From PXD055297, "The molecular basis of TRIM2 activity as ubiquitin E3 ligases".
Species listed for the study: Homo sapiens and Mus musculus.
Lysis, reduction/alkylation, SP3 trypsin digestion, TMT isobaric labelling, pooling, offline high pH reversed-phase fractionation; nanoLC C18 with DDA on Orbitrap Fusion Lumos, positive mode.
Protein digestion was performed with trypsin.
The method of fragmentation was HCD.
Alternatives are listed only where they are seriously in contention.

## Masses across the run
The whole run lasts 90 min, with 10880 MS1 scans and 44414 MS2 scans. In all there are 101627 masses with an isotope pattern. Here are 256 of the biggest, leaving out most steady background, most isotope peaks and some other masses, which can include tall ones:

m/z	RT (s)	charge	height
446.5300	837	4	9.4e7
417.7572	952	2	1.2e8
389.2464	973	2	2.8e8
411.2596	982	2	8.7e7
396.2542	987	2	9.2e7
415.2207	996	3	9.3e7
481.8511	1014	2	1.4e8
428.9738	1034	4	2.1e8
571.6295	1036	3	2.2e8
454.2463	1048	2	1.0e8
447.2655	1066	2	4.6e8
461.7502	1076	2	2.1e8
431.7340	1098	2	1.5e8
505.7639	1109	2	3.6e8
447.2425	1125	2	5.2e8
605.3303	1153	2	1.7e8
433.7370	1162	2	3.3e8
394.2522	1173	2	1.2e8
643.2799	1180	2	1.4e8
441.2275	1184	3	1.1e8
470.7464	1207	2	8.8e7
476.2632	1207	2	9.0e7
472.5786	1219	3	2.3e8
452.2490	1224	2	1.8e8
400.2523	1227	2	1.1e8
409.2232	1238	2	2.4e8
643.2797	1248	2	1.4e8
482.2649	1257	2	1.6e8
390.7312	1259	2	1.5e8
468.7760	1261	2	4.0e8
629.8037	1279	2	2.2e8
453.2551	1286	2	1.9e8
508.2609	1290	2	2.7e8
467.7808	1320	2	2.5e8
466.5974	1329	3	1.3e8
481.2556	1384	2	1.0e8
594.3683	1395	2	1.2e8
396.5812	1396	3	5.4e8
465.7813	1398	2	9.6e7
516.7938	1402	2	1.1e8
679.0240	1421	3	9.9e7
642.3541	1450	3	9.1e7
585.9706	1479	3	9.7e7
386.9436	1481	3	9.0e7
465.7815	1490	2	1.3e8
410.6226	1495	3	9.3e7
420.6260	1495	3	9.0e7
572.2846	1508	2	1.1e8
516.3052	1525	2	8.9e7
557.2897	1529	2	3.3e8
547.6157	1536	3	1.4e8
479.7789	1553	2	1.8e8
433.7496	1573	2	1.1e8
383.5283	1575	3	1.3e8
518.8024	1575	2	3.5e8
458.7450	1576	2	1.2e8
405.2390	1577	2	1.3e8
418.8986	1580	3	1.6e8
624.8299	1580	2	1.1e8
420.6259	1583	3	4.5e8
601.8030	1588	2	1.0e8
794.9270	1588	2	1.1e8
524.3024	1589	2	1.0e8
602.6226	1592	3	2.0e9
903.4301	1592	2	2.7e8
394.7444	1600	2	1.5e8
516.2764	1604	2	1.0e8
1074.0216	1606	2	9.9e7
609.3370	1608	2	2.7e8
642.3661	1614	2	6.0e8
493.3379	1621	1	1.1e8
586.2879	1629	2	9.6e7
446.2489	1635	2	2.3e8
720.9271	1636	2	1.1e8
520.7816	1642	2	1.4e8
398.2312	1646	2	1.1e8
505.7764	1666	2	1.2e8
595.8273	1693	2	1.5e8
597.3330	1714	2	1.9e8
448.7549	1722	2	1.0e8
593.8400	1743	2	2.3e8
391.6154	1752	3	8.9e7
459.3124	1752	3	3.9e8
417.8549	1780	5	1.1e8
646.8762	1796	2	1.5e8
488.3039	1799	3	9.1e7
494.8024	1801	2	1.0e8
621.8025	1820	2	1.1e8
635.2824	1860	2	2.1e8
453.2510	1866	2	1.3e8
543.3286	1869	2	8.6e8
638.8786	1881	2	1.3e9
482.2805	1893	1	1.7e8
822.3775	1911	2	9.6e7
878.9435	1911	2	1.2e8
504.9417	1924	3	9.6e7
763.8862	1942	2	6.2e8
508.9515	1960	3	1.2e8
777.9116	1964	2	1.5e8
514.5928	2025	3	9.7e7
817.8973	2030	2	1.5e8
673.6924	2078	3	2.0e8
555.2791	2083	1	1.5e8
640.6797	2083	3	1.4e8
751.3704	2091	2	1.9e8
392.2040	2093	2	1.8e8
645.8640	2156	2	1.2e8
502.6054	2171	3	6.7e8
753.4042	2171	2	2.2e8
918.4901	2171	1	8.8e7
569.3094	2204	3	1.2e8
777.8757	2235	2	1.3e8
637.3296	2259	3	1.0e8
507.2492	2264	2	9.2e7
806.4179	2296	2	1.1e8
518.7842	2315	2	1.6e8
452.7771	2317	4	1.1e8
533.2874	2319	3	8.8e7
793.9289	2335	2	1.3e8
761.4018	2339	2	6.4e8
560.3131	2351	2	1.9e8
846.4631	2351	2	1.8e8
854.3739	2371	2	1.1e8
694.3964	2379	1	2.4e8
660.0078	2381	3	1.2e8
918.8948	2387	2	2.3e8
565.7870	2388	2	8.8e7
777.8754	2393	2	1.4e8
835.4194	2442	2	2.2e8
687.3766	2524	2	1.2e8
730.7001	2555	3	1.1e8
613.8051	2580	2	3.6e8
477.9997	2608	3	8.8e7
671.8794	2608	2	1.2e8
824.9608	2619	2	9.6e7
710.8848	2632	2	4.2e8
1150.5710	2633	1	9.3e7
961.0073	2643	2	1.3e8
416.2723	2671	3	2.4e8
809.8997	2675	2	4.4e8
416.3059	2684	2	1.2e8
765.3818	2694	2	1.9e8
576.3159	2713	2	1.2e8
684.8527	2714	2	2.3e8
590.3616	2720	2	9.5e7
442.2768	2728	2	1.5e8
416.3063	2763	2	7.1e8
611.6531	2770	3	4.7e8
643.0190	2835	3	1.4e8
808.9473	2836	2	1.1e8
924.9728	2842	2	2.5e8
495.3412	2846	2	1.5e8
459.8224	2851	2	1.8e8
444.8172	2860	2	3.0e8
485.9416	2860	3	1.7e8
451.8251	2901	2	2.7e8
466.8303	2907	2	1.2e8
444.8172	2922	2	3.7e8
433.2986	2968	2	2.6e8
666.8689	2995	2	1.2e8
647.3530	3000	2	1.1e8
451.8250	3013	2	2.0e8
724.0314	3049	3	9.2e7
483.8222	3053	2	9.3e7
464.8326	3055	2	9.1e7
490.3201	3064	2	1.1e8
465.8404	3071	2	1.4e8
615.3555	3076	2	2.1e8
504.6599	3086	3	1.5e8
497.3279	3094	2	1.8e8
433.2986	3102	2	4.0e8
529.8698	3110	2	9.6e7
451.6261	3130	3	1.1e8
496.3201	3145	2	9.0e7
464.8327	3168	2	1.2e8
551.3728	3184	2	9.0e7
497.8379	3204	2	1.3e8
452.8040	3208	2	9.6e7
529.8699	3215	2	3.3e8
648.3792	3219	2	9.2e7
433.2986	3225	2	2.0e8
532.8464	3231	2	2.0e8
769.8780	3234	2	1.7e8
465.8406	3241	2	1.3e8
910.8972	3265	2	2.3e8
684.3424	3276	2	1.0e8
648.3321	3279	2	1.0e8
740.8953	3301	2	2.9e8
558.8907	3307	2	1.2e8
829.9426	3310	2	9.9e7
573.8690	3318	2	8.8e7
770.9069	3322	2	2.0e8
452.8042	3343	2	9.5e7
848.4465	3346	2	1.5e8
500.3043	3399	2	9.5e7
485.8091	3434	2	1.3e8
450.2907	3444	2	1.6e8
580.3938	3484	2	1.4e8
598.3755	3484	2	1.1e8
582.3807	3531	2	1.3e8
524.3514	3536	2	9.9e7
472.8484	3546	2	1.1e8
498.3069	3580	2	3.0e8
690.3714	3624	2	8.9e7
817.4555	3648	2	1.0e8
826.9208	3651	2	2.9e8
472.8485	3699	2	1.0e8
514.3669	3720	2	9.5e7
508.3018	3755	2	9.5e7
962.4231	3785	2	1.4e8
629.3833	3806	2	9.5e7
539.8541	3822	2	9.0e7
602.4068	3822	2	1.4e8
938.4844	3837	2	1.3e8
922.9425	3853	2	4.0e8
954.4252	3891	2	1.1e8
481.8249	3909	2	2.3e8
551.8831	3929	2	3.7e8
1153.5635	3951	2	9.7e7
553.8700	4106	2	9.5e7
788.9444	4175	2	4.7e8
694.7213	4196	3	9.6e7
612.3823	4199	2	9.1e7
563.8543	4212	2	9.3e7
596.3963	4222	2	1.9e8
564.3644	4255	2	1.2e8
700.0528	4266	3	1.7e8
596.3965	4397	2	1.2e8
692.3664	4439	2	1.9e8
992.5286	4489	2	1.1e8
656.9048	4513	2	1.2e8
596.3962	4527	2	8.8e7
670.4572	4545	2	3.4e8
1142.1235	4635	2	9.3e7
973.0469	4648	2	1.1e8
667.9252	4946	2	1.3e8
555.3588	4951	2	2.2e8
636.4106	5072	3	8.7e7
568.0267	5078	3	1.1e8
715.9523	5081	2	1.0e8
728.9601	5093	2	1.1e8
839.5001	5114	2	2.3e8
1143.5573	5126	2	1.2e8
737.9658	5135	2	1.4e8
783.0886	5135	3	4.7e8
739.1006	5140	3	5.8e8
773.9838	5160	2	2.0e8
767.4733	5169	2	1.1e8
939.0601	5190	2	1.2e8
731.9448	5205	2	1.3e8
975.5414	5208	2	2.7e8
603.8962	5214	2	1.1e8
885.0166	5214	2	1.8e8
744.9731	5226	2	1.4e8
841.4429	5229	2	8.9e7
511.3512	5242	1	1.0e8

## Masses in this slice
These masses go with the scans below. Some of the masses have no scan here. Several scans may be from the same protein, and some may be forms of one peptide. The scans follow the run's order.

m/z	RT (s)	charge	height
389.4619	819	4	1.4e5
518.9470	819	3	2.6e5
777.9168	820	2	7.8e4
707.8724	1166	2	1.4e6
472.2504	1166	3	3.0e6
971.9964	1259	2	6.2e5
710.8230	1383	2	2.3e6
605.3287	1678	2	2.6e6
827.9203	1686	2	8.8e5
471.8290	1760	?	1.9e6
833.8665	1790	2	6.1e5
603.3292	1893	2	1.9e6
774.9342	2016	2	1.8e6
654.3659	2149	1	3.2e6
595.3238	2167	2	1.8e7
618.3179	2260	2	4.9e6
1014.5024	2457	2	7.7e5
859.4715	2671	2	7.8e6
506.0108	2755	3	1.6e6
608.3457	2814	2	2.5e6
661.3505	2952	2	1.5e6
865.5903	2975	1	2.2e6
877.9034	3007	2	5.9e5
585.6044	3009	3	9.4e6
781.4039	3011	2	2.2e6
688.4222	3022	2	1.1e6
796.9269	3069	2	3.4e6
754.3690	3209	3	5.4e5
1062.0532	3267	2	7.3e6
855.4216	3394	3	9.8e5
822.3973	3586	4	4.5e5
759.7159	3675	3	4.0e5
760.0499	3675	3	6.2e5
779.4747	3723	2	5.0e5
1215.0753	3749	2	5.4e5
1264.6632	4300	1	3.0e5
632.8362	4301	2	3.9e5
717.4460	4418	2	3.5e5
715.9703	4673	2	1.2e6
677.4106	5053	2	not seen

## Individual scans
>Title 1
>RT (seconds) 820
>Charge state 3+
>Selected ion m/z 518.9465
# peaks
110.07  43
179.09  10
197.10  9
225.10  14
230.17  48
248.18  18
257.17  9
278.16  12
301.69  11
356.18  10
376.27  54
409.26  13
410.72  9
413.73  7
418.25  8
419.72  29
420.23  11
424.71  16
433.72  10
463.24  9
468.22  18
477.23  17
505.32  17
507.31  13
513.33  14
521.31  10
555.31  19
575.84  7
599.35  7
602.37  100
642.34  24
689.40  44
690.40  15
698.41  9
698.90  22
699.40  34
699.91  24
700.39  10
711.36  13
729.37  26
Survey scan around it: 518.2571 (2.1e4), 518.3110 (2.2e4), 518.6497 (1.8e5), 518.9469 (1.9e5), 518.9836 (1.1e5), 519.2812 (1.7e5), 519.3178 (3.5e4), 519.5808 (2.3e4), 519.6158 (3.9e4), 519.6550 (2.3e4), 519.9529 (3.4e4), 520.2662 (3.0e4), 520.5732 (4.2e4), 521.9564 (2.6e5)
Marked peaks:
376.27  y1 +K[TMT6plex]
505.32  y2 +E
602.37  y3 +P
301.69  y3(2+)
689.40  y4 +S
413.73  y5(2+) +H
418.25  b2 +[TMT6plex]-ST
555.31  b3 +H
278.16  b3(2+)
642.34  b4 +S
729.37  b5 +S
433.72  b6(2+) +H
477.23  b7(2+) +S
711.36  b5-H2O
356.18  b5-H2O(2+)
424.71  b6-H2O(2+)
468.22  b7-H2O(2+)
197.10  int. HS-CO
225.10  int. HS
110.07  immonium H
230.17  intact tag
Shortlist:
1. [TMT6plex]-STHSSHSPEK[TMT6plex] [99%]
Protein: Importin-4 (Ipo4, Q8VI75)

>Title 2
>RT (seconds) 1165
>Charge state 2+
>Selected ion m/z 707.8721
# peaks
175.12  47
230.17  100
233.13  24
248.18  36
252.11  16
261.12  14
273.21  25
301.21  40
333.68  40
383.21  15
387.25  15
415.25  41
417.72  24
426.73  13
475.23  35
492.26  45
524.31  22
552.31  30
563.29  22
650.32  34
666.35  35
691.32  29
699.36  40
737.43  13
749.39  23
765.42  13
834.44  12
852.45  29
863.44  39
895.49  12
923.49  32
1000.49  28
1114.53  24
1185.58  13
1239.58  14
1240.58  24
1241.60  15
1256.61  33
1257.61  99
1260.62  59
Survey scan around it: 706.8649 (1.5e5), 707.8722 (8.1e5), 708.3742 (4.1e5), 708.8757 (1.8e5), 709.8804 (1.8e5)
Marked peaks:
175.12  y1 +R
492.26  y4 +PYG
563.29  y5 +A
650.32  y6 +S
749.39  y7 +V
863.44  y8 +N
1000.49  y9 +H
1114.53  y10 +N
301.21  b1 +[TMT6plex]-A
415.25  b2 +N
552.31  b3 +H
666.35  b4 +N
765.42  b5 +V
383.21  b5(2+)
852.45  b6 +S
426.73  b6(2+)
923.49  b7 +A
475.23  y4-NH3
834.44  b6-H2O
417.72  b6-H2O(2+)
273.21  a1
387.25  a2
524.31  a3
737.43  a5
895.49  a7
699.36  p-NH3(2+)
233.13  int. PY-CO
252.11  int. NH
261.12  int. PY
230.17  intact tag
Shortlist:
1. [TMT6plex]-ANHNVSAPYGR [99%]
Protein: Cytoplasmic FMR1-interacting protein 1 (Cyfip1, Q7TMB8) (or a close relative)

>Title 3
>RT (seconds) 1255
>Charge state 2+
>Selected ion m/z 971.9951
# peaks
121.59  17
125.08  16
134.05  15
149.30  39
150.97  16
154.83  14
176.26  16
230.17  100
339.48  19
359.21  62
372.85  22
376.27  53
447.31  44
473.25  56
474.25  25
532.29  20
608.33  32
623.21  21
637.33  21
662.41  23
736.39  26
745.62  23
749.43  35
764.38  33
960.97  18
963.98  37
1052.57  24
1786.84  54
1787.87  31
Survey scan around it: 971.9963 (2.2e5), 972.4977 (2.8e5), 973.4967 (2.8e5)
Marked peaks:
376.27  y1 +K[TMT6plex]
447.31  y2 +A
662.41  y4 +SQ
749.43  y5 +S
359.21  b1 +[TMT6plex]-E
473.25  b2 +N
764.38  b4 +YQ
474.25  y7-NH3(2+)
608.33  a3
230.17  intact tag
Shortlist:
1. [TMT6plex]-ENYQQSSQSSQAK[TMT6plex] [99%]
Protein: BBSome complex member BBS7 (Bbs7, Q8K2G4)

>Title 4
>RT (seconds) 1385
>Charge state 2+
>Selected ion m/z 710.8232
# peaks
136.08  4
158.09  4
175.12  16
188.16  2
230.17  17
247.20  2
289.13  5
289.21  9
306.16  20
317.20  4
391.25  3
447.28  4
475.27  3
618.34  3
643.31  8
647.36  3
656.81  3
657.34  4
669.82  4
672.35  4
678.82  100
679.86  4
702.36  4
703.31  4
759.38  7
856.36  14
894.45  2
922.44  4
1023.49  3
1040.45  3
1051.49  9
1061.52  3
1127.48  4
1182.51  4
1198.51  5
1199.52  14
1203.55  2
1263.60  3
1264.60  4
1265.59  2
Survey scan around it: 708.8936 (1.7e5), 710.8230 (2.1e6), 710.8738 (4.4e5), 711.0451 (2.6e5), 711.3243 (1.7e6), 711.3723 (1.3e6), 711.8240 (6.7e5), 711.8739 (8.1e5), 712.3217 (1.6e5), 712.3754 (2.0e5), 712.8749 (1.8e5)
Marked peaks:
175.12  y1 +R
306.16  y2 +M
317.20  b1 +[TMT6plex]-S
475.27  b3 +GT
158.09  y1-NH3
289.13  y2-NH3
1040.45  y9-CH4SO
672.35  b5-CH4SO
759.38  b6-CH4SO
922.44  b7-CH4SO
1051.49  b8-CH4SO
289.21  a1
447.28  a3
678.82  p-CH4SO(2+)
136.08  immonium Y
230.17  intact tag
Shortlist:
1. [TMT6plex]-SGTM[Oxidation]NSYEMR [90%]
Protein: Calpain-2 catalytic subunit (Capn2, O08529)

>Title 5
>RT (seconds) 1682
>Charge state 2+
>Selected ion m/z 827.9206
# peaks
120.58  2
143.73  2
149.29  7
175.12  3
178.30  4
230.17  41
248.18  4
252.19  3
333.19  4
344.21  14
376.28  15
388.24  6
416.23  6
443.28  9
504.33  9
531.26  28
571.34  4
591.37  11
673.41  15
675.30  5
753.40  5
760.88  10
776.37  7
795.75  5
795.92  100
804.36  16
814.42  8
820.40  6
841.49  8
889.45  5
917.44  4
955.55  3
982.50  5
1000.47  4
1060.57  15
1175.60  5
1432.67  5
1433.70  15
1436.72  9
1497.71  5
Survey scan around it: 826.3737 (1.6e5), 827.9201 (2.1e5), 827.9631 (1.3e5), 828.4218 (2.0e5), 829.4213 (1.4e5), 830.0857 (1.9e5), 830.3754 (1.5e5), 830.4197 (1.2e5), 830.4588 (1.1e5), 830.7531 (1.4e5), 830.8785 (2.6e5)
Marked peaks:
376.28  y1 +K[TMT6plex]
504.33  y2 +Q
591.37  y3 +S
416.23  b2 +[TMT6plex]-GE
531.26  b3 +D
804.36  b6 +GSE
917.44  b7 +L
1175.60  y9-CH4SO
1000.47  b8-CH4SO
388.24  a2
776.37  a6
795.92  p-CH4SO(2+)
230.17  intact tag
Shortlist:
1. [TMT6plex]-GEDGSELM[Oxidation]SQK[TMT6plex] [99%]
Protein: Nuclear transcription factor, X-box binding-like 1 (Nfxl1, E9Q8I7)
Looks chimeric with: [TMT6plex]-NVQENPAPAEK[TMT6plex] (2+), giving b2 443.28, b3 571.34, y4 673.41, b5 814.42, y6 841.49

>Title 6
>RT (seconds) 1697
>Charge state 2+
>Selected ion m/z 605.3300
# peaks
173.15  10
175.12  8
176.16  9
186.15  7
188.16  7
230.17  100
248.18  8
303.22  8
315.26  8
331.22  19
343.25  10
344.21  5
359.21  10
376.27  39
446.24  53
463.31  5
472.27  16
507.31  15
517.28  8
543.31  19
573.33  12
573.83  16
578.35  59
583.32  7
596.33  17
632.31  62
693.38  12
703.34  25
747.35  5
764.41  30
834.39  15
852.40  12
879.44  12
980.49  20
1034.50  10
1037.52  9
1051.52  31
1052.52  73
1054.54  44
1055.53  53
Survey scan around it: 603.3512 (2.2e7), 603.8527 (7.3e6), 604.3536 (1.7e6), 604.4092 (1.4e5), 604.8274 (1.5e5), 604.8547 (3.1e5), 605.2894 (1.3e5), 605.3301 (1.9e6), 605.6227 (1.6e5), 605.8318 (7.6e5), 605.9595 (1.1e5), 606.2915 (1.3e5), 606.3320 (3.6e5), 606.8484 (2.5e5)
Marked peaks:
376.27  y1 +K[TMT6plex]
507.31  y2 +M
578.35  y3 +A
693.38  y4 +D
764.41  y5 +A
879.44  y6 +D
331.22  b1 +[TMT6plex]-T
446.24  b2 +D
517.28  b3 +A
632.31  b4 +D
703.34  b5 +A
834.39  b6 +M
303.22  a1
596.33  p-H2O(2+)
230.17  intact tag
Shortlist:
1. [TMT6plex]-TDADAMK[TMT6plex] [99%]
Protein: ATP synthase F(1) complex subunit alpha, mitochondrial (Atp5f1a, Q03265)

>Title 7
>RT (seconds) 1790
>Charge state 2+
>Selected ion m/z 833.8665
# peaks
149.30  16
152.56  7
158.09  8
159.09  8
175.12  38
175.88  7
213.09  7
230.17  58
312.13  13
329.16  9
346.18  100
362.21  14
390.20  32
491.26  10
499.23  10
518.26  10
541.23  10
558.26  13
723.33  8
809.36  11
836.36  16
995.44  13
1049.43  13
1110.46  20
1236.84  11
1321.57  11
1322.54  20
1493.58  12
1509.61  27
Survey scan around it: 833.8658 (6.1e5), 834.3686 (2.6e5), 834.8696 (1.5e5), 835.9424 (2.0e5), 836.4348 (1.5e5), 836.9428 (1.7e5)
Marked peaks:
175.12  y1 +R
346.18  y3 +GN
558.26  y5 +PD
390.20  b1 +[TMT6plex]-C[Carbamidomethyl]
518.26  b2 +Q
836.36  b5 +TGC[Carbamidomethyl]
158.09  y1-NH3
329.16  y3-NH3
541.23  y5-NH3
362.21  a1
213.09  int. PD
159.09  immonium W
230.17  intact tag
Shortlist:
1. [TMT6plex]-C[Carbamidomethyl]QTGC[Carbamidomethyl]WSPDGNR [99%]
Protein: Aladin (Aaas, P58742)

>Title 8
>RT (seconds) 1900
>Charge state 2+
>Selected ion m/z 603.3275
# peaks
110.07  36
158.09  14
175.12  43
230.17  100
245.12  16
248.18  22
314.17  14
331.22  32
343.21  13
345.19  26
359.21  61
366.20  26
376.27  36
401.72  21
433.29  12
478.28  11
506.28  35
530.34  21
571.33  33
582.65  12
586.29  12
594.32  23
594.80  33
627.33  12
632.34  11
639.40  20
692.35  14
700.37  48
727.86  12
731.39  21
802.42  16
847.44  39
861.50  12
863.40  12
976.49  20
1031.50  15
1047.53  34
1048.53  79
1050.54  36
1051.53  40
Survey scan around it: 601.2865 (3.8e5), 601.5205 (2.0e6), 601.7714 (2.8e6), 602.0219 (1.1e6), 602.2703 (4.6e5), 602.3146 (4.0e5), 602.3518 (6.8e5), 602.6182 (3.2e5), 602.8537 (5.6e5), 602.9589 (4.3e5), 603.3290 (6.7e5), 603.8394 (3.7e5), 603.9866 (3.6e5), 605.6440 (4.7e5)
Marked peaks:
175.12  y1 +R
700.37  y7
847.44  y8 +F
359.21  b1 +[TMT6plex]-E
506.28  b2 +F
731.39  b4 +PQ
802.42  b5 +A
158.09  y1-NH3
245.12  y2-NH3
586.29  y6-NH3
331.22  a1
478.28  a2
594.32  p-H2O(2+)
594.80  p-NH3(2+)
230.17  intact tag
Shortlist:
1. [TMT6plex]-EFPQAAASR [99%]
Protein: Protein crumbs homolog 2 (Crb2, Q80YA8)

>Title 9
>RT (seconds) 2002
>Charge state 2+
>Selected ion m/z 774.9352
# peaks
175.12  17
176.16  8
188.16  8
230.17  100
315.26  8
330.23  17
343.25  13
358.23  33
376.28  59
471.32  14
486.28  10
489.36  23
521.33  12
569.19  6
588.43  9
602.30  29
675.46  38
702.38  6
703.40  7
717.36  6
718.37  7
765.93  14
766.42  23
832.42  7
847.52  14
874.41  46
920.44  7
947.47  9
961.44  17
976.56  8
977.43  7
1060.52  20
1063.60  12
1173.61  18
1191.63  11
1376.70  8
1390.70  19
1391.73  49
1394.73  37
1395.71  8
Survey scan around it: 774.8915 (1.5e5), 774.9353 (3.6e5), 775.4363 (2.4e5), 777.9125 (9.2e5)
Marked peaks:
376.28  y1 +K[TMT6plex]
489.36  y2 +I
588.43  y3 +V
675.46  y4 +S
847.52  y6 +GD
976.56  y7 +E
1063.60  y8 +S
1191.63  y9 +Q
358.23  b1 +[TMT6plex]-Q
486.28  b2 +Q
874.41  b6
961.44  b7 +S
1060.52  b8 +V
1173.61  b9 +I
330.23  a1
765.93  p-H2O(2+)
766.42  p-NH3(2+)
230.17  intact tag
Shortlist:
1. [TMT6plex]-QQSEGDSVIK[TMT6plex] [99%]
Protein: Thyroid hormone receptor interactor 11 (Trip11, B2RY51)

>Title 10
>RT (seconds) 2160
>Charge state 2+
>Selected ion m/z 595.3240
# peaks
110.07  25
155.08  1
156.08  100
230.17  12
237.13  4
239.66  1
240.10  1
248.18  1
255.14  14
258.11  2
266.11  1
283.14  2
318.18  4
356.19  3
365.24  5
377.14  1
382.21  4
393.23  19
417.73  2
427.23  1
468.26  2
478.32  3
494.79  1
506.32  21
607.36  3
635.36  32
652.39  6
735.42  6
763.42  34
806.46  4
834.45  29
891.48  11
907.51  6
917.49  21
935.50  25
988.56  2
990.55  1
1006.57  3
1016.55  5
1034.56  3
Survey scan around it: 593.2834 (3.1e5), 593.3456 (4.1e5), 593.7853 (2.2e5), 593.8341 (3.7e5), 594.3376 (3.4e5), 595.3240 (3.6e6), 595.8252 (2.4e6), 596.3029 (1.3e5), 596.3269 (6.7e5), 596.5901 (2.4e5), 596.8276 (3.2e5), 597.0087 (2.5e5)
Marked peaks:
156.08  y1 +H
255.14  y2 +V
356.19  y3 +T
427.23  y4 +A
393.23  b1 +[TMT6plex]-Y
506.32  b2 +I
635.36  b3 +E
763.42  b4 +Q
834.45  b5 +A
935.50  b6 +T
1034.56  b7 +V
237.13  y2-H2O
917.49  b6-H2O
1016.55  b7-H2O
365.24  a1
478.32  a2
607.36  a3
735.42  a4
806.46  a5
907.51  a6
1006.57  a7
240.10  int. EQ-H2O
258.11  int. EQ
110.07  immonium H
230.17  intact tag
Shortlist:
1. [TMT6plex]-YIEQATVH [99%]
Protein: Cytoplasmic FMR1-interacting protein 1 (Cyfip1, Q7TMB8) (or a close relative)

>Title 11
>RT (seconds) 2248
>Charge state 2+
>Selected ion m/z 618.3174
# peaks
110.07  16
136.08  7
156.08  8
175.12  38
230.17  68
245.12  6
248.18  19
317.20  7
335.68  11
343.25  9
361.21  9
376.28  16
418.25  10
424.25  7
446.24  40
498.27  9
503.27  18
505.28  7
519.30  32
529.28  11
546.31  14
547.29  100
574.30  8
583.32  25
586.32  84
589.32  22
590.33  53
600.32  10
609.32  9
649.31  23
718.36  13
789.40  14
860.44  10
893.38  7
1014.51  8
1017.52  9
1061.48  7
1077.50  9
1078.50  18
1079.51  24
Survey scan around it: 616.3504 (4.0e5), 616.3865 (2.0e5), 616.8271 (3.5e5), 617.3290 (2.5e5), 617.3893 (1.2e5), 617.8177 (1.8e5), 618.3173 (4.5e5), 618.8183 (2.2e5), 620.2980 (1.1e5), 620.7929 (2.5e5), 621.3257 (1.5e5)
Marked peaks:
175.12  y1 +R
649.31  y6
893.38  y8 +ED
343.25  b1 +[TMT6plex]-L
718.36  b4 +EDM
789.40  b5 +A
860.44  b6 +A
245.12  y2-NH3
609.32  p-H2O(2+)
230.17  intact tag
Shortlist:
1. [TMT6plex]-LEDMAANSR [99%]
Protein: Vezatin (Vezt, Q3ZK22)

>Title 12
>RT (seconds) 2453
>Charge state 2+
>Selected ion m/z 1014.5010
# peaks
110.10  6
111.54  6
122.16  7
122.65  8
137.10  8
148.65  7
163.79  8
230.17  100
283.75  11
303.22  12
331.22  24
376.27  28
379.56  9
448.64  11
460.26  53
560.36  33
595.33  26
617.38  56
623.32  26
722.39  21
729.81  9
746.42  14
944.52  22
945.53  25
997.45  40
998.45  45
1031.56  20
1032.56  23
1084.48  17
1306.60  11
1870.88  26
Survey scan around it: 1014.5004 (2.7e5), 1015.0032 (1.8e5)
Marked peaks:
376.27  y1 +K[TMT6plex]
560.36  y3 +PS
617.38  y4 +G
746.42  y5 +E
944.52  y7 +PT
1031.56  y8 +S
1306.60  y10 +C[Carbamidomethyl]D
331.22  b1 +[TMT6plex]-T
460.26  b2 +E
623.32  b3 +Y
722.39  b4 +V
997.45  b6 +C[Carbamidomethyl]D
1084.48  b7 +S
303.22  a1
595.33  a3
230.17  intact tag
945.53  y7 M+1
998.45  b6 M+1
1032.56  y8 M+1
Shortlist:
1. [TMT6plex]-TEYVC[Carbamidomethyl]DSPTEGPSK[TMT6plex] [99%]
Protein: Vezatin (Vezt, Q3ZK22)

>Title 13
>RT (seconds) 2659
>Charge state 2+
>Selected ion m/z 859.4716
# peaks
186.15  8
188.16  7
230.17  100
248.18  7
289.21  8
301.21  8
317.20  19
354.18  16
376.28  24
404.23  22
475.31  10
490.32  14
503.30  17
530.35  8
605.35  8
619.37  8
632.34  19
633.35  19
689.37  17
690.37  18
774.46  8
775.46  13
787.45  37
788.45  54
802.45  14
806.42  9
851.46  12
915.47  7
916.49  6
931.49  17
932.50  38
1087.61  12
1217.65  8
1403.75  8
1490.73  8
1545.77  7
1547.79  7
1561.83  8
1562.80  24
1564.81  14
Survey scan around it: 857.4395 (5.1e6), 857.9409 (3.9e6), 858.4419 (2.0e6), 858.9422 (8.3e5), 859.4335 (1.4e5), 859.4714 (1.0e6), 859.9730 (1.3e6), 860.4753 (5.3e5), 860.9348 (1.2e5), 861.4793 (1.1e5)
Marked peaks:
376.28  y1 +K[TMT6plex]
490.32  y2 +N
619.37  y3 +E
787.45  y5 +PA
916.49  y6 +E
317.20  b1 +[TMT6plex]-S
404.23  b2 +S
503.30  b3 +V
632.34  b4 +E
689.37  b5 +G
802.45  b6 +L
931.49  b7 +E
289.21  a1
475.31  a3
230.17  intact tag
Shortlist:
1. [TMT6plex]-SSVEGLEPAENK[TMT6plex] [99%]
Protein: Signal recognition particle 14 kDa protein (Srp14, P16254)

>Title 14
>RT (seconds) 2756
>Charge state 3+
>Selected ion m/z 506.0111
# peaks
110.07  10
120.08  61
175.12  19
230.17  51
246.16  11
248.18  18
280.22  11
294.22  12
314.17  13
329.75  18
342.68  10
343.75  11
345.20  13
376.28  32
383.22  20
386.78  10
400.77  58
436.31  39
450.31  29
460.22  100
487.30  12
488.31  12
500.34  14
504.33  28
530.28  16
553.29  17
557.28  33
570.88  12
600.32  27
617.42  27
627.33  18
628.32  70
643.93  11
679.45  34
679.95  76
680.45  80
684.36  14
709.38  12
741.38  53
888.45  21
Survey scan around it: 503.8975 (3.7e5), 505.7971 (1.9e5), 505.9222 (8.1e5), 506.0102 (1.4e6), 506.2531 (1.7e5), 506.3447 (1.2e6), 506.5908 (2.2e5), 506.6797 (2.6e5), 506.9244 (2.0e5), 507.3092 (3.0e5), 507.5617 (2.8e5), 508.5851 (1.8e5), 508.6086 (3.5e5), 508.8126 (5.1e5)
Marked peaks:
376.28  y1 +K[TMT6plex]
504.33  y2 +Q
617.42  y3 +L
294.22  b1(2+) +[TMT6plex]-K[TMT6plex]
343.75  b2(2+) +V
400.77  b3(2+) +N
450.31  b4(2+) +V
570.88  b6(2+) +LQ
500.34  p-NH3(3+)
230.17  intact tag
Shortlist:
1. [TMT6plex]-K[TMT6plex]VNVLQK[TMT6plex] [99%]
Protein: ELKS/Rab6-interacting/CAST family member 1 (Erc1, Q99MI1)
Looks chimeric with: [TMT6plex]-DDPAFGGPFHAR (3+), giving y1 175.12, y2 246.16, y3 383.22, b2 460.22, y4 530.28, b3 557.28, y5 627.33, b4 628.32, y6 684.36, y7 741.38, y8 888.45

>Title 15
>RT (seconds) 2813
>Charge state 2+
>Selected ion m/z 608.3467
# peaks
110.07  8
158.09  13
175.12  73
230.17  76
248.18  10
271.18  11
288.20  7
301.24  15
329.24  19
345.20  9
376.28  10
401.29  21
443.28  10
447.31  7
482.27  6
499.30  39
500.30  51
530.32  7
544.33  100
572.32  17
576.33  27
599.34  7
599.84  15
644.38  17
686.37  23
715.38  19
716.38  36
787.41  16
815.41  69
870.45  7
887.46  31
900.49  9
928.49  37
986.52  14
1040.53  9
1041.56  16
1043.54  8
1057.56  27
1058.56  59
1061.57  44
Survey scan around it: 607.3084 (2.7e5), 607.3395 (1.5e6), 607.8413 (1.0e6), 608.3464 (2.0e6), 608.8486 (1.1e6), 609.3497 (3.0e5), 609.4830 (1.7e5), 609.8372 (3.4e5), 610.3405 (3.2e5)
Marked peaks:
175.12  y1 +R
288.20  y2 +L
401.29  y3 +L
530.32  y4 +E
644.38  y5 +N
887.46  y7 +NE
329.24  b1 +[TMT6plex]-V
443.28  b2 +N
572.32  b3 +E
686.37  b4 +N
815.41  b5 +E
928.49  b6 +L
158.09  y1-NH3
271.18  y2-NH3
301.24  a1
544.33  a3
787.41  a5
900.49  a6
599.34  p-H2O(2+)
599.84  p-NH3(2+)
230.17  intact tag
Shortlist:
1. [TMT6plex]-VNENELLR [99%]
Protein: Thyroid hormone receptor interactor 11 (Trip11, B2RY51)

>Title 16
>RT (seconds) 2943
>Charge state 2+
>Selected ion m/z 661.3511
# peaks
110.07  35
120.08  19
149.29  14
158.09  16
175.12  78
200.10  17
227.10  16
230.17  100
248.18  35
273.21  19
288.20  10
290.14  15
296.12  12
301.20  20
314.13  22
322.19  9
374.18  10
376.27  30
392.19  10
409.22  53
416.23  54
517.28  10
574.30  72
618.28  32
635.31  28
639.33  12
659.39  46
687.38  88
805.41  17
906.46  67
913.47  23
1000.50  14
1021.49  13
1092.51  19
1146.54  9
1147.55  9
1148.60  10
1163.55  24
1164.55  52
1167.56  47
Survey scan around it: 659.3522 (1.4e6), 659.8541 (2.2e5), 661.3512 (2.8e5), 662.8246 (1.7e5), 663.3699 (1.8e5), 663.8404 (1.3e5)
Marked peaks:
175.12  y1 +R
322.19  y2 +F
409.22  y3 +S
635.31  y5 +PE
805.41  y7 +GI
906.46  y8 +T
1021.49  y9 +D
301.20  b1 +[TMT6plex]-A
416.23  b2 +D
517.28  b3 +T
574.30  b4 +G
687.38  b5 +I
913.47  b7 +PE
1000.50  b8 +S
158.09  y1-NH3
392.19  y3-NH3
618.28  y5-NH3
273.21  a1
659.39  a5
227.10  int. PE
314.13  int. PES
120.08  immonium F
230.17  intact tag
Shortlist:
1. [TMT6plex]-ADTGIPESFR [99%]
Protein: Thyroid hormone receptor interactor 11 (Trip11, B2RY51)

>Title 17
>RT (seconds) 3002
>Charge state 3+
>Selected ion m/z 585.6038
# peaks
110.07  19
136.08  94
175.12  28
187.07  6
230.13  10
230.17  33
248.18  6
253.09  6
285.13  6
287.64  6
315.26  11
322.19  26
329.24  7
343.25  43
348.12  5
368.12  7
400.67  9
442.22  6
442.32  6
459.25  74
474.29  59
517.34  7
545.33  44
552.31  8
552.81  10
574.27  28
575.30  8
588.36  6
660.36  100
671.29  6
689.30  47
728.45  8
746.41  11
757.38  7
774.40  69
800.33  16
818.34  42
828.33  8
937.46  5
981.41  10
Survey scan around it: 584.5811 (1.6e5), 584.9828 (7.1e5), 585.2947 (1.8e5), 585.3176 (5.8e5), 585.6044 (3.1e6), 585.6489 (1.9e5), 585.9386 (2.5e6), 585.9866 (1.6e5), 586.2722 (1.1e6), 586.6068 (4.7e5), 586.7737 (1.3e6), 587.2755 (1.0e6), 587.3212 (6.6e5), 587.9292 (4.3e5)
Marked peaks:
175.12  y1 +R
322.19  y2 +F
459.25  y3 +H
230.13  y3(2+)
574.27  y4 +D
287.64  y4(2+)
689.30  y5 +D
818.34  y6 +E
981.41  y7 +Y
343.25  b1 +[TMT6plex]-L
474.29  b2 +M
545.33  b3 +A
660.36  b4 +D
774.40  b5 +N
937.46  b6 +Y
442.22  y3-NH3
671.29  y5-H2O
800.33  y6-H2O
400.67  y6-H2O(2+)
757.38  b5-NH3
315.26  a1
517.34  a3
746.41  a5
187.07  int. AD
253.09  int. DH
285.13  int. HF
368.12  int. DDH
110.07  immonium H
136.08  immonium Y
230.17  intact tag
Shortlist:
1. [TMT6plex]-LMADNYEDDHFR [99%]
Protein: ELKS/Rab6-interacting/CAST family member 1 (Erc1, Q99MI1)

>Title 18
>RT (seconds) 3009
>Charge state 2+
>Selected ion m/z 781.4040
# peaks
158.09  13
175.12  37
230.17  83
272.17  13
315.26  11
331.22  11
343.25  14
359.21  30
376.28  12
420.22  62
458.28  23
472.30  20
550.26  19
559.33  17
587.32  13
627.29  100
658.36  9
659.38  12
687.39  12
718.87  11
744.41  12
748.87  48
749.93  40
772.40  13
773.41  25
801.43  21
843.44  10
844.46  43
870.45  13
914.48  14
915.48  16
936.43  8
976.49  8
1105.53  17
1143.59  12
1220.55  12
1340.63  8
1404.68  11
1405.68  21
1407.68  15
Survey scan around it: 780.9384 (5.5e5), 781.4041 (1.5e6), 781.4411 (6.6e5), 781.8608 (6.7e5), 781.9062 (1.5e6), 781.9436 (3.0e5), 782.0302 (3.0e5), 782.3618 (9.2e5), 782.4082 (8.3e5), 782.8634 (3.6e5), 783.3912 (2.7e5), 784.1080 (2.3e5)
Marked peaks:
175.12  y1 +R
420.22  y4 +SAS
343.25  b1 +[TMT6plex]-L
458.28  b2 +D
587.32  b3 +E
658.36  b4 +A
772.40  b5 +N
843.44  b6 +A
914.48  b7 +A
158.09  y1-NH3
315.26  a1
559.33  a3
744.41  a5
230.17  intact tag
Shortlist:
1. [TMT6plex]-LDEANAALDSASR [99%]
Protein: Thyroid hormone receptor interactor 11 (Trip11, B2RY51)

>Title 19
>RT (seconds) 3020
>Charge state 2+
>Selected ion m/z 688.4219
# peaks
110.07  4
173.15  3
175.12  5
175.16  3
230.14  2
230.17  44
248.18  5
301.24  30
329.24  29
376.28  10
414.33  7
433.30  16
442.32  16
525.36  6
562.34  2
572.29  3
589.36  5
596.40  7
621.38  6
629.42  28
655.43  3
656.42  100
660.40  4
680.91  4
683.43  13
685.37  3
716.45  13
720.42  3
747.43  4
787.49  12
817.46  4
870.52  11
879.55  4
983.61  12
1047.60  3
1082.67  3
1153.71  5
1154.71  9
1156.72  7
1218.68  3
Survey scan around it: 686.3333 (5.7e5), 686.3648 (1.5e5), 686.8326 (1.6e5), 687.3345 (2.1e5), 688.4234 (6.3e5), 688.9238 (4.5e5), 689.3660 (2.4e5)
Marked peaks:
376.28  y1 +K[TMT6plex]
433.30  y2 +G
629.42  y4 +PV
716.45  y5 +S
787.49  y6 +A
1047.60  y8 +LM[Oxidation]
329.24  b1 +[TMT6plex]-V
442.32  b2 +L
589.36  b3 +M[Oxidation]
660.40  b4 +A
747.43  b5 +S
870.52  y7-CH4SO
983.61  y8-CH4SO
525.36  b3-CH4SO
596.40  b4-CH4SO
683.43  b5-CH4SO
879.55  b7-CH4SO
301.24  a1
414.33  a2
656.42  p-CH4SO(2+)
230.17  intact tag
Shortlist:
1. [TMT6plex]-VLM[Oxidation]ASPVGK[TMT6plex] [99%]
Protein: Importin-4 (Ipo4, Q8VI75)

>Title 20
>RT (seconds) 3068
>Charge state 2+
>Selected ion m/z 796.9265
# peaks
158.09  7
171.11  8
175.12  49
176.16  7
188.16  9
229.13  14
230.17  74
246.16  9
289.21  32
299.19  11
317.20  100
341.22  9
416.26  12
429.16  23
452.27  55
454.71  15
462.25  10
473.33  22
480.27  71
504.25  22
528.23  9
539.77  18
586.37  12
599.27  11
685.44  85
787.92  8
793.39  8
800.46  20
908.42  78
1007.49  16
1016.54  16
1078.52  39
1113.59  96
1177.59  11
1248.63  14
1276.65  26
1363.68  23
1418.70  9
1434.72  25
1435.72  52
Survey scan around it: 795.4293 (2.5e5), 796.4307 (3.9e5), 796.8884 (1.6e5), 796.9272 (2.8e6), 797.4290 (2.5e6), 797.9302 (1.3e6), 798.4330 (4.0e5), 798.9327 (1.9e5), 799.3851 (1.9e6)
Marked peaks:
175.12  y1 +R
246.16  y2 +A
416.26  y4 +AV
586.37  y6 +AV
685.44  y7 +V
800.46  y8 +D
1016.54  y10 +SE
1113.59  y11 +P
1276.65  y12 +Y
317.20  b1 +[TMT6plex]-S
480.27  b2 +Y
793.39  b5 +PSE
908.42  b6 +D
1007.49  b7 +V
1078.52  b8 +A
1177.59  b9 +V
1248.63  b10 +A
158.09  y1-NH3
229.13  y2-NH3
462.25  b2-H2O
289.21  a1
452.27  a2
787.92  p-H2O(2+)
171.11  int. VA
341.22  int. VAVA
429.16  int. PSED
528.23  int. PSEDV
599.27  int. PSEDVA
230.17  intact tag
Shortlist:
1. [TMT6plex]-SYPSEDVAVAVAR [99%]
Protein: Sodium-coupled neutral amino acid transporter 7 (Slc38a7, Q8BWH0)

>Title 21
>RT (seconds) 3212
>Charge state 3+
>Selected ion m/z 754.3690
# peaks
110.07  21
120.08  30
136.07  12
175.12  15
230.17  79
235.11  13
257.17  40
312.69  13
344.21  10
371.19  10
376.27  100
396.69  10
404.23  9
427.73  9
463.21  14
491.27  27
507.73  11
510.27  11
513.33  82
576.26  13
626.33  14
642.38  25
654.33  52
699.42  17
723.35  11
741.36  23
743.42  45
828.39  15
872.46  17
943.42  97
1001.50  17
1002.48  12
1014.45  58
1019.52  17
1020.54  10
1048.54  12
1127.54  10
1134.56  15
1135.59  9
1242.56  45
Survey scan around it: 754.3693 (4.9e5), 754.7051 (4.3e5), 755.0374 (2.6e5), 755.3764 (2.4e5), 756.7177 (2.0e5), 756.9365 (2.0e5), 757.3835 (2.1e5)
Marked peaks:
376.27  y1 +K[TMT6plex]
513.33  y2 +H
257.17  y2(2+)
642.38  y3 +E
743.42  y4 +T
872.46  y5 +E
1019.52  y6 +F
510.27  y6(2+)
1134.56  y7 +D
404.23  b2 +[TMT6plex]-SS
491.27  b3 +S
654.33  b4 +Y
741.36  b5 +S
828.39  b6 +S
943.42  b7 +D
1014.45  b8 +A
1127.54  b9 +L
1242.56  b10 +D
312.69  y3-H2O(2+)
427.73  y5-H2O(2+)
723.35  b5-H2O
626.33  a4
110.07  immonium H
120.08  immonium F
136.07  immonium Y
230.17  intact tag
Shortlist:
1. [TMT6plex]-SSSYSSDALDFETEHK[TMT6plex] [99%]
Protein: SUN domain-containing protein 1 (Sun1, Q9D666)

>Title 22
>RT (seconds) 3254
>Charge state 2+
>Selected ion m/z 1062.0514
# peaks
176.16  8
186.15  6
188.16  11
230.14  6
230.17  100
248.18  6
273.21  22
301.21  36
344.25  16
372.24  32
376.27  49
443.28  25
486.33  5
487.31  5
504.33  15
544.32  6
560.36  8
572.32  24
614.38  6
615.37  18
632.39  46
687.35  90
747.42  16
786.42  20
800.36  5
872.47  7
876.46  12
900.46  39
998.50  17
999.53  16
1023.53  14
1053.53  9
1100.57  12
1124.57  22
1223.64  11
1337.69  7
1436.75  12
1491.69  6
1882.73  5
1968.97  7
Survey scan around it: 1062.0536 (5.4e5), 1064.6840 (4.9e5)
Marked peaks:
376.27  y1 +K[TMT6plex]
504.33  y2 +Q
632.39  y3 +Q
747.42  y4 +D
876.46  y5 +E
1023.53  y6 +F
1124.57  y7 +T
1223.64  y8 +V
1337.69  y9 +N
1436.75  y10 +V
301.21  b1 +[TMT6plex]-A
372.24  b2 +A
443.28  b3 +A
572.32  b4 +E
687.35  b5 +D
786.42  b6 +V
900.46  b7 +N
999.53  b8 +V
1100.57  b9 +T
487.31  y2-NH3
614.38  y3-H2O
615.37  y3-NH3
273.21  a1
344.25  a2
230.17  intact tag
Shortlist:
1. [TMT6plex]-AAAEDVNVTFEDQQK[TMT6plex] [99%]
Protein: Prefoldin subunit 4 (PFDN4, Q9NQP4, Homo sapiens)

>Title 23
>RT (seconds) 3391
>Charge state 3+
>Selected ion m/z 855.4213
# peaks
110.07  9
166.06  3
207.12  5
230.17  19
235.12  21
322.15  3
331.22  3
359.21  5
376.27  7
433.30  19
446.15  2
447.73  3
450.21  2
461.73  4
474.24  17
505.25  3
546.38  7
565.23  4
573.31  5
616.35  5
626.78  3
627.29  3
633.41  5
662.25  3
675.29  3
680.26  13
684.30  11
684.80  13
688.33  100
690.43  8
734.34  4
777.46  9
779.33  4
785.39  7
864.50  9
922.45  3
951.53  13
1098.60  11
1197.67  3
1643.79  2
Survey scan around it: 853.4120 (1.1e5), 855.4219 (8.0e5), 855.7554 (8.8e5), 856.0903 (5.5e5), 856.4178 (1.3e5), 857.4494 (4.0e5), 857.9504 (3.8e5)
Marked peaks:
376.27  y1 +K[TMT6plex]
433.30  y2 +G
546.38  y3 +L
633.41  y4 +S
690.43  y5 +G
777.46  y6 +S
864.50  y7 +S
951.53  y8 +S
1098.60  y9 +F
1197.67  y10 +V
359.21  b1 +[TMT6plex]-E
474.24  b2 +D
573.31  b3 +V
688.33  b4 +D
785.39  b5 +P
922.45  b6 +H
461.73  b6(2+)
505.25  b7(2+) +S
626.78  b10(2+) +GAD
684.30  b11(2+) +D
675.29  b11-H2O(2+)
331.22  a1
207.12  int. PH-CO
235.12  int. PH
322.15  int. PHS
450.21  int. PHSGA
110.07  immonium H
230.17  intact tag
627.29  b10(2+) M+1
684.80  b11(2+) M+1
Shortlist:
1. [TMT6plex]-EDVDPHSGADDVFSSSGSLGK[TMT6plex] [99%]
Protein: MRG/MORF4L-binding protein (Mrgbp, Q9DAT2)

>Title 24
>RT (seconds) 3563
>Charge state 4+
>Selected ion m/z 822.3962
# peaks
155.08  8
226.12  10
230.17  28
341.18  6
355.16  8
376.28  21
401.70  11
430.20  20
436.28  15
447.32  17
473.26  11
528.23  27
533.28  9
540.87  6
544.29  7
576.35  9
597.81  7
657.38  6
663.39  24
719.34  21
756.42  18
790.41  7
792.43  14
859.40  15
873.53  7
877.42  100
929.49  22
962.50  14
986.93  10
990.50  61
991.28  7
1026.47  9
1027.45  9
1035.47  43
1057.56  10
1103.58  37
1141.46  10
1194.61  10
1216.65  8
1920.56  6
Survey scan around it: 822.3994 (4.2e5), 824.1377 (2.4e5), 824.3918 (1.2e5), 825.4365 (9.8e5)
Marked peaks:
376.28  y1 +K[TMT6plex]
447.32  y2 +A
576.35  y3 +E
663.39  y4 +S
792.43  y5 +E
929.49  y6 +H
1057.56  y7 +Q
1194.61  y8 +H
597.81  y8(2+)
986.93  y15(2+)
1035.47  y16(2+) +P
533.28  b3 +[TMT6plex]-DTS
719.34  b5 +AD
877.42  b7 +TG
990.50  b8 +L
1103.58  b9 +L
1216.65  b10 +L
1026.47  y16-H2O(2+)
859.40  b7-H2O
962.50  a8
155.08  int. PG
226.12  int. PGA
355.16  int. PGAE
230.17  intact tag
Shortlist:
1. [TMT6plex]-DTSADTGLLLPGAEETMC[Carbamidomethyl]HQHESEAK[TMT6plex] isolated at M+1 [99%]
Protein: Vezatin (Vezt, Q3ZK22)

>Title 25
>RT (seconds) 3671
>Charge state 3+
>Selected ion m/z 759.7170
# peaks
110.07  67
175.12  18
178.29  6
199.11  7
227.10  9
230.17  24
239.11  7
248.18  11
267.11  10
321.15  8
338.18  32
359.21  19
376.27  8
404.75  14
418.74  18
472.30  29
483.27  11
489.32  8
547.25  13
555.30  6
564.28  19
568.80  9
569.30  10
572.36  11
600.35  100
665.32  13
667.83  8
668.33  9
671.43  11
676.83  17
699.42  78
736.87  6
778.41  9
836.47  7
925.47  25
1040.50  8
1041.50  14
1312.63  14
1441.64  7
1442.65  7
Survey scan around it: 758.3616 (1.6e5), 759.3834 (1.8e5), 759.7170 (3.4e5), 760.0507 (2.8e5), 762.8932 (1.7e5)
Marked peaks:
175.12  y1 +R
338.18  y2 +Y
564.28  y4 +PE
665.32  y5 +T
778.41  y6 +L
925.47  y7 +F
1040.50  y8 +D
1312.63  y11 +GNT
1441.64  y12 +E
359.21  b1 +[TMT6plex]-E
472.30  b2 +L
600.35  b3 +Q
699.42  b4 +V
836.47  b5 +H
418.74  b5(2+)
483.27  b6(2+) +E
568.80  b8(2+) +GN
676.83  b10(2+) +TD
321.15  y2-NH3
547.25  y4-NH3
667.83  b10-H2O(2+)
668.33  b10-NH3(2+)
572.36  a3
671.43  a4
199.11  int. TP
227.10  int. PE
239.11  int. HE-CO
267.11  int. HE
110.07  immonium H
230.17  intact tag
569.30  b8(2+) M+1
1442.65  y12 M+1
Shortlist:
1. [TMT6plex]-ELQVHEGNTDFLTPEYR [99%]
Protein: BBSome complex member BBS7 (Bbs7, Q8K2G4)

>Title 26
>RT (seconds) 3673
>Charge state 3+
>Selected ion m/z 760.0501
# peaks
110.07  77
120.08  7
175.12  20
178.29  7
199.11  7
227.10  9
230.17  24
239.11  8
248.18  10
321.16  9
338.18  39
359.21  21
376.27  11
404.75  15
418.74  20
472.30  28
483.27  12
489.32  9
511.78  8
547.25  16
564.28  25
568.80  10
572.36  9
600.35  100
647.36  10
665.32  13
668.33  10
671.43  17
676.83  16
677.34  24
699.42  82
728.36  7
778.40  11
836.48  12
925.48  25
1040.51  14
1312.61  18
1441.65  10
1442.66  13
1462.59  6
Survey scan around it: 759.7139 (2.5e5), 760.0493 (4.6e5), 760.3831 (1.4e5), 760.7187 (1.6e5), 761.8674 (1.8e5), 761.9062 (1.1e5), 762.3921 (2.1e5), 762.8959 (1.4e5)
Marked peaks:
175.12  y1 +R
338.18  y2 +Y
564.28  y4 +PE
665.32  y5 +T
778.40  y6 +L
925.48  y7 +F
1040.51  y8 +D
1312.61  y11 +GNT
1441.65  y12 +E
359.21  b1 +[TMT6plex]-E
472.30  b2 +L
600.35  b3 +Q
699.42  b4 +V
836.48  b5 +H
418.74  b5(2+)
483.27  b6(2+) +E
511.78  b7(2+) +G
568.80  b8(2+) +N
676.83  b10(2+) +TD
321.16  y2-NH3
547.25  y4-NH3
668.33  b10-NH3(2+)
572.36  a3
671.43  a4
199.11  int. TP
227.10  int. PE
110.07  immonium H
120.08  immonium F
230.17  intact tag
677.34  b10(2+) M+1
1442.66  y12 M+1
Shortlist:
1. [TMT6plex]-ELQVHEGNTDFLTPEYR isolated at M+1 [99%]
Protein: BBSome complex member BBS7 (Bbs7, Q8K2G4)

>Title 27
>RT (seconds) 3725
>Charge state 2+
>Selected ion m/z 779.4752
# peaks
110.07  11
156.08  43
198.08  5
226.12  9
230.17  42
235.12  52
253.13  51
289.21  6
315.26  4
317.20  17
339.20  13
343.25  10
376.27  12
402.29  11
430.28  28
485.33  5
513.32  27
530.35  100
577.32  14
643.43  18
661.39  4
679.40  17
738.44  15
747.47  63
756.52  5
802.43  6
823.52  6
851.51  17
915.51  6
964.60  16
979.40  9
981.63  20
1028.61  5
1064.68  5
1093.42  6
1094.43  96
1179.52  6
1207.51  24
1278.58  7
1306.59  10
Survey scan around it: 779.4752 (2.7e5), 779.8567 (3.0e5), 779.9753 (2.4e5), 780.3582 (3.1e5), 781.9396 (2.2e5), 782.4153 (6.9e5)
Marked peaks:
376.27  y1 +K[TMT6plex]
530.35  y3 +PG
643.43  y4 +I
981.63  y7 +PQI
317.20  b1 +[TMT6plex]-S
430.28  b2 +L
577.32  b3 +M[Oxidation]
802.43  b5 +PQ
915.51  b6 +I
1028.61  b7 +I
513.32  y3-NH3
964.60  y7-NH3
738.44  b5-CH4SO
851.51  b6-CH4SO
289.21  a1
402.29  a2
747.47  p-CH4SO(2+)
339.20  int. PQI
230.17  intact tag
Shortlist:
1. [TMT6plex]-SLM[Oxidation]PQIIPGK[TMT6plex] [99%]
Protein: Protein O-mannosyl-transferase TMTC3 (Tmtc3, Q8BRH0)

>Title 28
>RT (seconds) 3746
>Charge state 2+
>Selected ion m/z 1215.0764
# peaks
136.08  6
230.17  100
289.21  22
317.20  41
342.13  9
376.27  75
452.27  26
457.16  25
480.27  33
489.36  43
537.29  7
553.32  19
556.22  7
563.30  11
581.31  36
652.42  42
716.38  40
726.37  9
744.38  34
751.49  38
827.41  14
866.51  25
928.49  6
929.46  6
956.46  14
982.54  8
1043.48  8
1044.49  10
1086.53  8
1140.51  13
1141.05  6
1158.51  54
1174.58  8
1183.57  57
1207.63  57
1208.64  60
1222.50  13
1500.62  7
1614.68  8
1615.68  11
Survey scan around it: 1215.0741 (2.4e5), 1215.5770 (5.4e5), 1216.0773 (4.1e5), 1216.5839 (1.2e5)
Marked peaks:
376.27  y1 +K[TMT6plex]
489.36  y2 +L
652.42  y3 +Y
751.49  y4 +V
866.51  y5 +D
1207.63  y8 +PED
317.20  b1 +[TMT6plex]-S
480.27  b2 +Y
581.31  b3 +T
744.38  b4 +Y
1222.50  b8
563.30  b3-H2O
827.41  b5-CH4SO
956.46  b6-CH4SO
1158.51  b8-CH4SO
289.21  a1
452.27  a2
553.32  a3
716.38  a4
342.13  int. DPE
457.16  int. DPED
556.22  int. PEDDV
136.08  immonium Y
230.17  intact tag
1208.64  y8 M+1
Shortlist:
1. [TMT6plex]-SYTYM[Oxidation]ESDPEDDVYLK[TMT6plex] [99%]
Protein: Large ribosomal subunit protein uL1m (Mrpl1, Q99N96)

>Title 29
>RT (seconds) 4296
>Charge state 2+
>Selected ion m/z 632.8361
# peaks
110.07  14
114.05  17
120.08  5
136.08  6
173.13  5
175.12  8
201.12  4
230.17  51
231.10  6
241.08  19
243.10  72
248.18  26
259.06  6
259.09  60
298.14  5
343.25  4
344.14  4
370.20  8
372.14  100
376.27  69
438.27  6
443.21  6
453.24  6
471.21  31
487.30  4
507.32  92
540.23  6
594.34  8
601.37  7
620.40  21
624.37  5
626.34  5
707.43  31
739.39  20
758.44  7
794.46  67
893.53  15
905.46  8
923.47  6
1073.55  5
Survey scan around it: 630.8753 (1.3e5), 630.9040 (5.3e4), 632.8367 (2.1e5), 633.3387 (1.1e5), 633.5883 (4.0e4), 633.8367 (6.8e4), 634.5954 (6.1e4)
Marked peaks:
376.27  y1 +K[TMT6plex]
507.32  y2 +M
620.40  y3 +L
707.43  y4 +S
794.46  y5 +S
893.53  y6 +V
114.05  b1 +[Acetyl]-A
243.10  b2 +E
372.14  b3 +E
471.21  b4 +V
438.27  y6-H2O(2+)
540.23  b5-H2O
344.14  a3
443.21  a4
173.13  int. SL-CO
201.12  int. SL
231.10  int. EE-CO
241.08  int. EE-H2O
259.09  int. EE
230.17  intact tag
Shortlist:
1. [Acetyl]-AEEVSSLMK[TMT6plex] [99%]
Protein: 7-methylguanosine phosphate-specific 5'-nucleotidase (Nt5c3b, Q3UFY7)

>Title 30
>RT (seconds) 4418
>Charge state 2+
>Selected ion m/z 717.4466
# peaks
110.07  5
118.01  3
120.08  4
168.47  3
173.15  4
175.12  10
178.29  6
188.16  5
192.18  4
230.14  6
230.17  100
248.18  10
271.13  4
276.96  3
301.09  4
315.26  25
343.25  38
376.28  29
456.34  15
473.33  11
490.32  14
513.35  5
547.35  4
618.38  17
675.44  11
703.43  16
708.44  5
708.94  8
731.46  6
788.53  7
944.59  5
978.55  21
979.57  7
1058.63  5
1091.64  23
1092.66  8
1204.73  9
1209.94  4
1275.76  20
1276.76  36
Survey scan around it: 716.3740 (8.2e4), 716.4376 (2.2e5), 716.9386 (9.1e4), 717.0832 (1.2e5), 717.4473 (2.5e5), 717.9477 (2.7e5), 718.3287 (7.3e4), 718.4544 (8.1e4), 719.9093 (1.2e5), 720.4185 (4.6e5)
Marked peaks: no ion series assigned
Shortlist: unknown

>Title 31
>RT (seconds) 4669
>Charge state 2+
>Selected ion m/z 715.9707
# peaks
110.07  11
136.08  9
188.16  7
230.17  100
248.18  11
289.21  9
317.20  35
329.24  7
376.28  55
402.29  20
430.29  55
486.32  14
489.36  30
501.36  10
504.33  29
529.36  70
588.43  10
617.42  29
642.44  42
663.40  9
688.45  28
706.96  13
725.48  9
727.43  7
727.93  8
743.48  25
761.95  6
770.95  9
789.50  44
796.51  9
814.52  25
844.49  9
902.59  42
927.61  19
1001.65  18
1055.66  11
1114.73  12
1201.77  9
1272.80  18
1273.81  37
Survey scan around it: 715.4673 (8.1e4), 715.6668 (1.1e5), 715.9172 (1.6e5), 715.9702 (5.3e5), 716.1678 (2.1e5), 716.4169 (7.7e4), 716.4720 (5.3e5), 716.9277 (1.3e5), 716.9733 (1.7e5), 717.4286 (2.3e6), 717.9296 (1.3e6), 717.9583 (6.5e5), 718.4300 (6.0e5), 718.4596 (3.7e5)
Marked peaks:
376.28  y1 +K[TMT6plex]
504.33  y2 +Q
617.42  y3 +L
688.45  y4 +A
789.50  y5 +T
902.59  y6 +L
1001.65  y7 +V
1114.73  y8 +L
317.20  b1 +[TMT6plex]-S
430.29  b2 +L
529.36  b3 +V
642.44  b4 +L
743.48  b5 +T
814.52  b6 +A
927.61  b7 +L
1055.66  b8 +Q
486.32  y2-H2O
725.48  b5-H2O
796.51  b6-H2O
289.21  a1
402.29  a2
501.36  a3
706.96  p-H2O(2+)
230.17  intact tag
Shortlist:
1. [TMT6plex]-SLVLTALQK[TMT6plex] [99%]
Protein: Importin-4 (Ipo4, Q8VI75)

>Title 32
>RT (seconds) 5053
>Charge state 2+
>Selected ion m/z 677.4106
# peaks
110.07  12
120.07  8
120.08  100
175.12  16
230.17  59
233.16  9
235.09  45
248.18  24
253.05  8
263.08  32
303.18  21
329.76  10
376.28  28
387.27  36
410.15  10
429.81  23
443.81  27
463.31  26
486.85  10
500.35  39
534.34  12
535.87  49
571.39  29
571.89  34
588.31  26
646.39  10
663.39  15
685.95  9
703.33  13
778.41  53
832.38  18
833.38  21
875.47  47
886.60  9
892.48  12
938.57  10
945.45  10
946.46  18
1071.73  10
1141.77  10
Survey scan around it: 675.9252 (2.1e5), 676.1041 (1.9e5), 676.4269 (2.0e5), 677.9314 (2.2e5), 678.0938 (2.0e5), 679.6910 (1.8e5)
Marked peaks: no ion series assigned
Shortlist: no confident match

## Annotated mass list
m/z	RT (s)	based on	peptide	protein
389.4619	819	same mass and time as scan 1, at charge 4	[TMT6plex]-STHSSHSPEK[TMT6plex]	Ipo4
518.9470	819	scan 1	[TMT6plex]-STHSSHSPEK[TMT6plex]	Ipo4
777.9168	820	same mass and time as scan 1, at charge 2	[TMT6plex]-STHSSHSPEK[TMT6plex]	Ipo4
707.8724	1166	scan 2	[TMT6plex]-ANHNVSAPYGR	Cyfip1 (or a close relative)
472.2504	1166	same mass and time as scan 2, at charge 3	[TMT6plex]-ANHNVSAPYGR	Cyfip1 (or a close relative)
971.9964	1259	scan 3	[TMT6plex]-ENYQQSSQSSQAK[TMT6plex]	Bbs7
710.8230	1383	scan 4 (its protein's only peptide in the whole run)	[TMT6plex]-SGTM[Oxidation]NSYEMR	Capn2 (rests on one peptide)
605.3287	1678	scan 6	[TMT6plex]-TDADAMK[TMT6plex]	Atp5f1a
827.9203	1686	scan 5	[TMT6plex]-GEDGSELM[Oxidation]SQK[TMT6plex]	Nfxl1
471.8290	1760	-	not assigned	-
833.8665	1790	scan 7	[TMT6plex]-C[Carbamidomethyl]QTGC[Carbamidomethyl]WSPDGNR	Aaas
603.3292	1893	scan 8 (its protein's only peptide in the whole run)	[TMT6plex]-EFPQAAASR	Crb2 (rests on one peptide)
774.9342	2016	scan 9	[TMT6plex]-QQSEGDSVIK[TMT6plex]	Trip11
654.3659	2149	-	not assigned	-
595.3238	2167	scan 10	[TMT6plex]-YIEQATVH	Cyfip1 (or a close relative)
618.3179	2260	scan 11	[TMT6plex]-LEDMAANSR	Vezt
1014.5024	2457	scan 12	[TMT6plex]-TEYVC[Carbamidomethyl]DSPTEGPSK[TMT6plex]	Vezt
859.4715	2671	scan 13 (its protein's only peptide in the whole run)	[TMT6plex]-SSVEGLEPAENK[TMT6plex]	Srp14 (rests on one peptide)
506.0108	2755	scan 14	[TMT6plex]-K[TMT6plex]VNVLQK[TMT6plex]	Erc1
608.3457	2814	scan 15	[TMT6plex]-VNENELLR	Trip11
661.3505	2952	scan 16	[TMT6plex]-ADTGIPESFR	Trip11
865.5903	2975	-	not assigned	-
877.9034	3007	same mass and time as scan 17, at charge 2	[TMT6plex]-LMADNYEDDHFR	Erc1
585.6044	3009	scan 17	[TMT6plex]-LMADNYEDDHFR	Erc1
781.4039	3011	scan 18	[TMT6plex]-LDEANAALDSASR	Trip11
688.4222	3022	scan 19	[TMT6plex]-VLM[Oxidation]ASPVGK[TMT6plex]	Ipo4
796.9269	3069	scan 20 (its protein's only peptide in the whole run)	[TMT6plex]-SYPSEDVAVAVAR	Slc38a7 (rests on one peptide)
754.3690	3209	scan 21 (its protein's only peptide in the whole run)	[TMT6plex]-SSSYSSDALDFETEHK[TMT6plex]	Sun1 (rests on one peptide)
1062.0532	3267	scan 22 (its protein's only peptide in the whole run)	[TMT6plex]-AAAEDVNVTFEDQQK[TMT6plex]	PFDN4 (rests on one peptide)
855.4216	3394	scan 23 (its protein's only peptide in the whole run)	[TMT6plex]-EDVDPHSGADDVFSSSGSLGK[TMT6plex]	Mrgbp (rests on one peptide)
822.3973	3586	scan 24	[TMT6plex]-DTSADTGLLLPGAEETMC[Carbamidomethyl]HQHESEAK[TMT6plex] isolated at M+1	Vezt
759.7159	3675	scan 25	[TMT6plex]-ELQVHEGNTDFLTPEYR	Bbs7
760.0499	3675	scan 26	[TMT6plex]-ELQVHEGNTDFLTPEYR isolated at M+1	Bbs7
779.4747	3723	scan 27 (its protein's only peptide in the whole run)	[TMT6plex]-SLM[Oxidation]PQIIPGK[TMT6plex]	Tmtc3 (rests on one peptide)
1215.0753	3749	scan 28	[TMT6plex]-SYTYM[Oxidation]ESDPEDDVYLK[TMT6plex]	Mrpl1
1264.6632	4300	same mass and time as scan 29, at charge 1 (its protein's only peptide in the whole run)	[Acetyl]-AEEVSSLMK[TMT6plex]	Nt5c3b (rests on one peptide)
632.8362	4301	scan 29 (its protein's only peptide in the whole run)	[Acetyl]-AEEVSSLMK[TMT6plex]	Nt5c3b (rests on one peptide)
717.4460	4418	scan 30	not assigned	-
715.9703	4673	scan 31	[TMT6plex]-SLVLTALQK[TMT6plex]	Ipo4
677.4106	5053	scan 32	not assigned	-

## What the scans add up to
- Scans 1, 19 and 31: 3 peptides of Importin-4 (Ipo4, Q8VI75). These scans cover residues 82-90, 126-135 and 969-977 of its 1082 residues.
- Scans 2 and 10: 2 peptides of Cytoplasmic FMR1-interacting protein 1 (Cyfip1, Q7TMB8). These scans cover residues 59-66 and 828-838 of its 1253 residues. Each could also come from a close relative.
- Scans 3, 25 and 26: 2 peptides of BBSome complex member BBS7 (Bbs7, Q8K2G4). These scans cover residues 361-373 and 631-647 of its 715 residues.
- Scans 9, 15, 16 and 18: 4 peptides of Thyroid hormone receptor interactor 11 (Trip11, B2RY51). These scans cover residues 521-530, 1431-1438, 1720-1732 and 1894-1903 of its 1976 residues.
- Scans 11, 12 and 24: 3 peptides of Vezatin (Vezt, Q3ZK22). These scans cover residues 204-212 and 661-700 of its 780 residues.
- Scans 14 and 17: 2 peptides of ELKS/Rab6-interacting/CAST family member 1 (Erc1, Q99MI1). These scans cover residues 572-578 and 986-997 of its 1120 residues.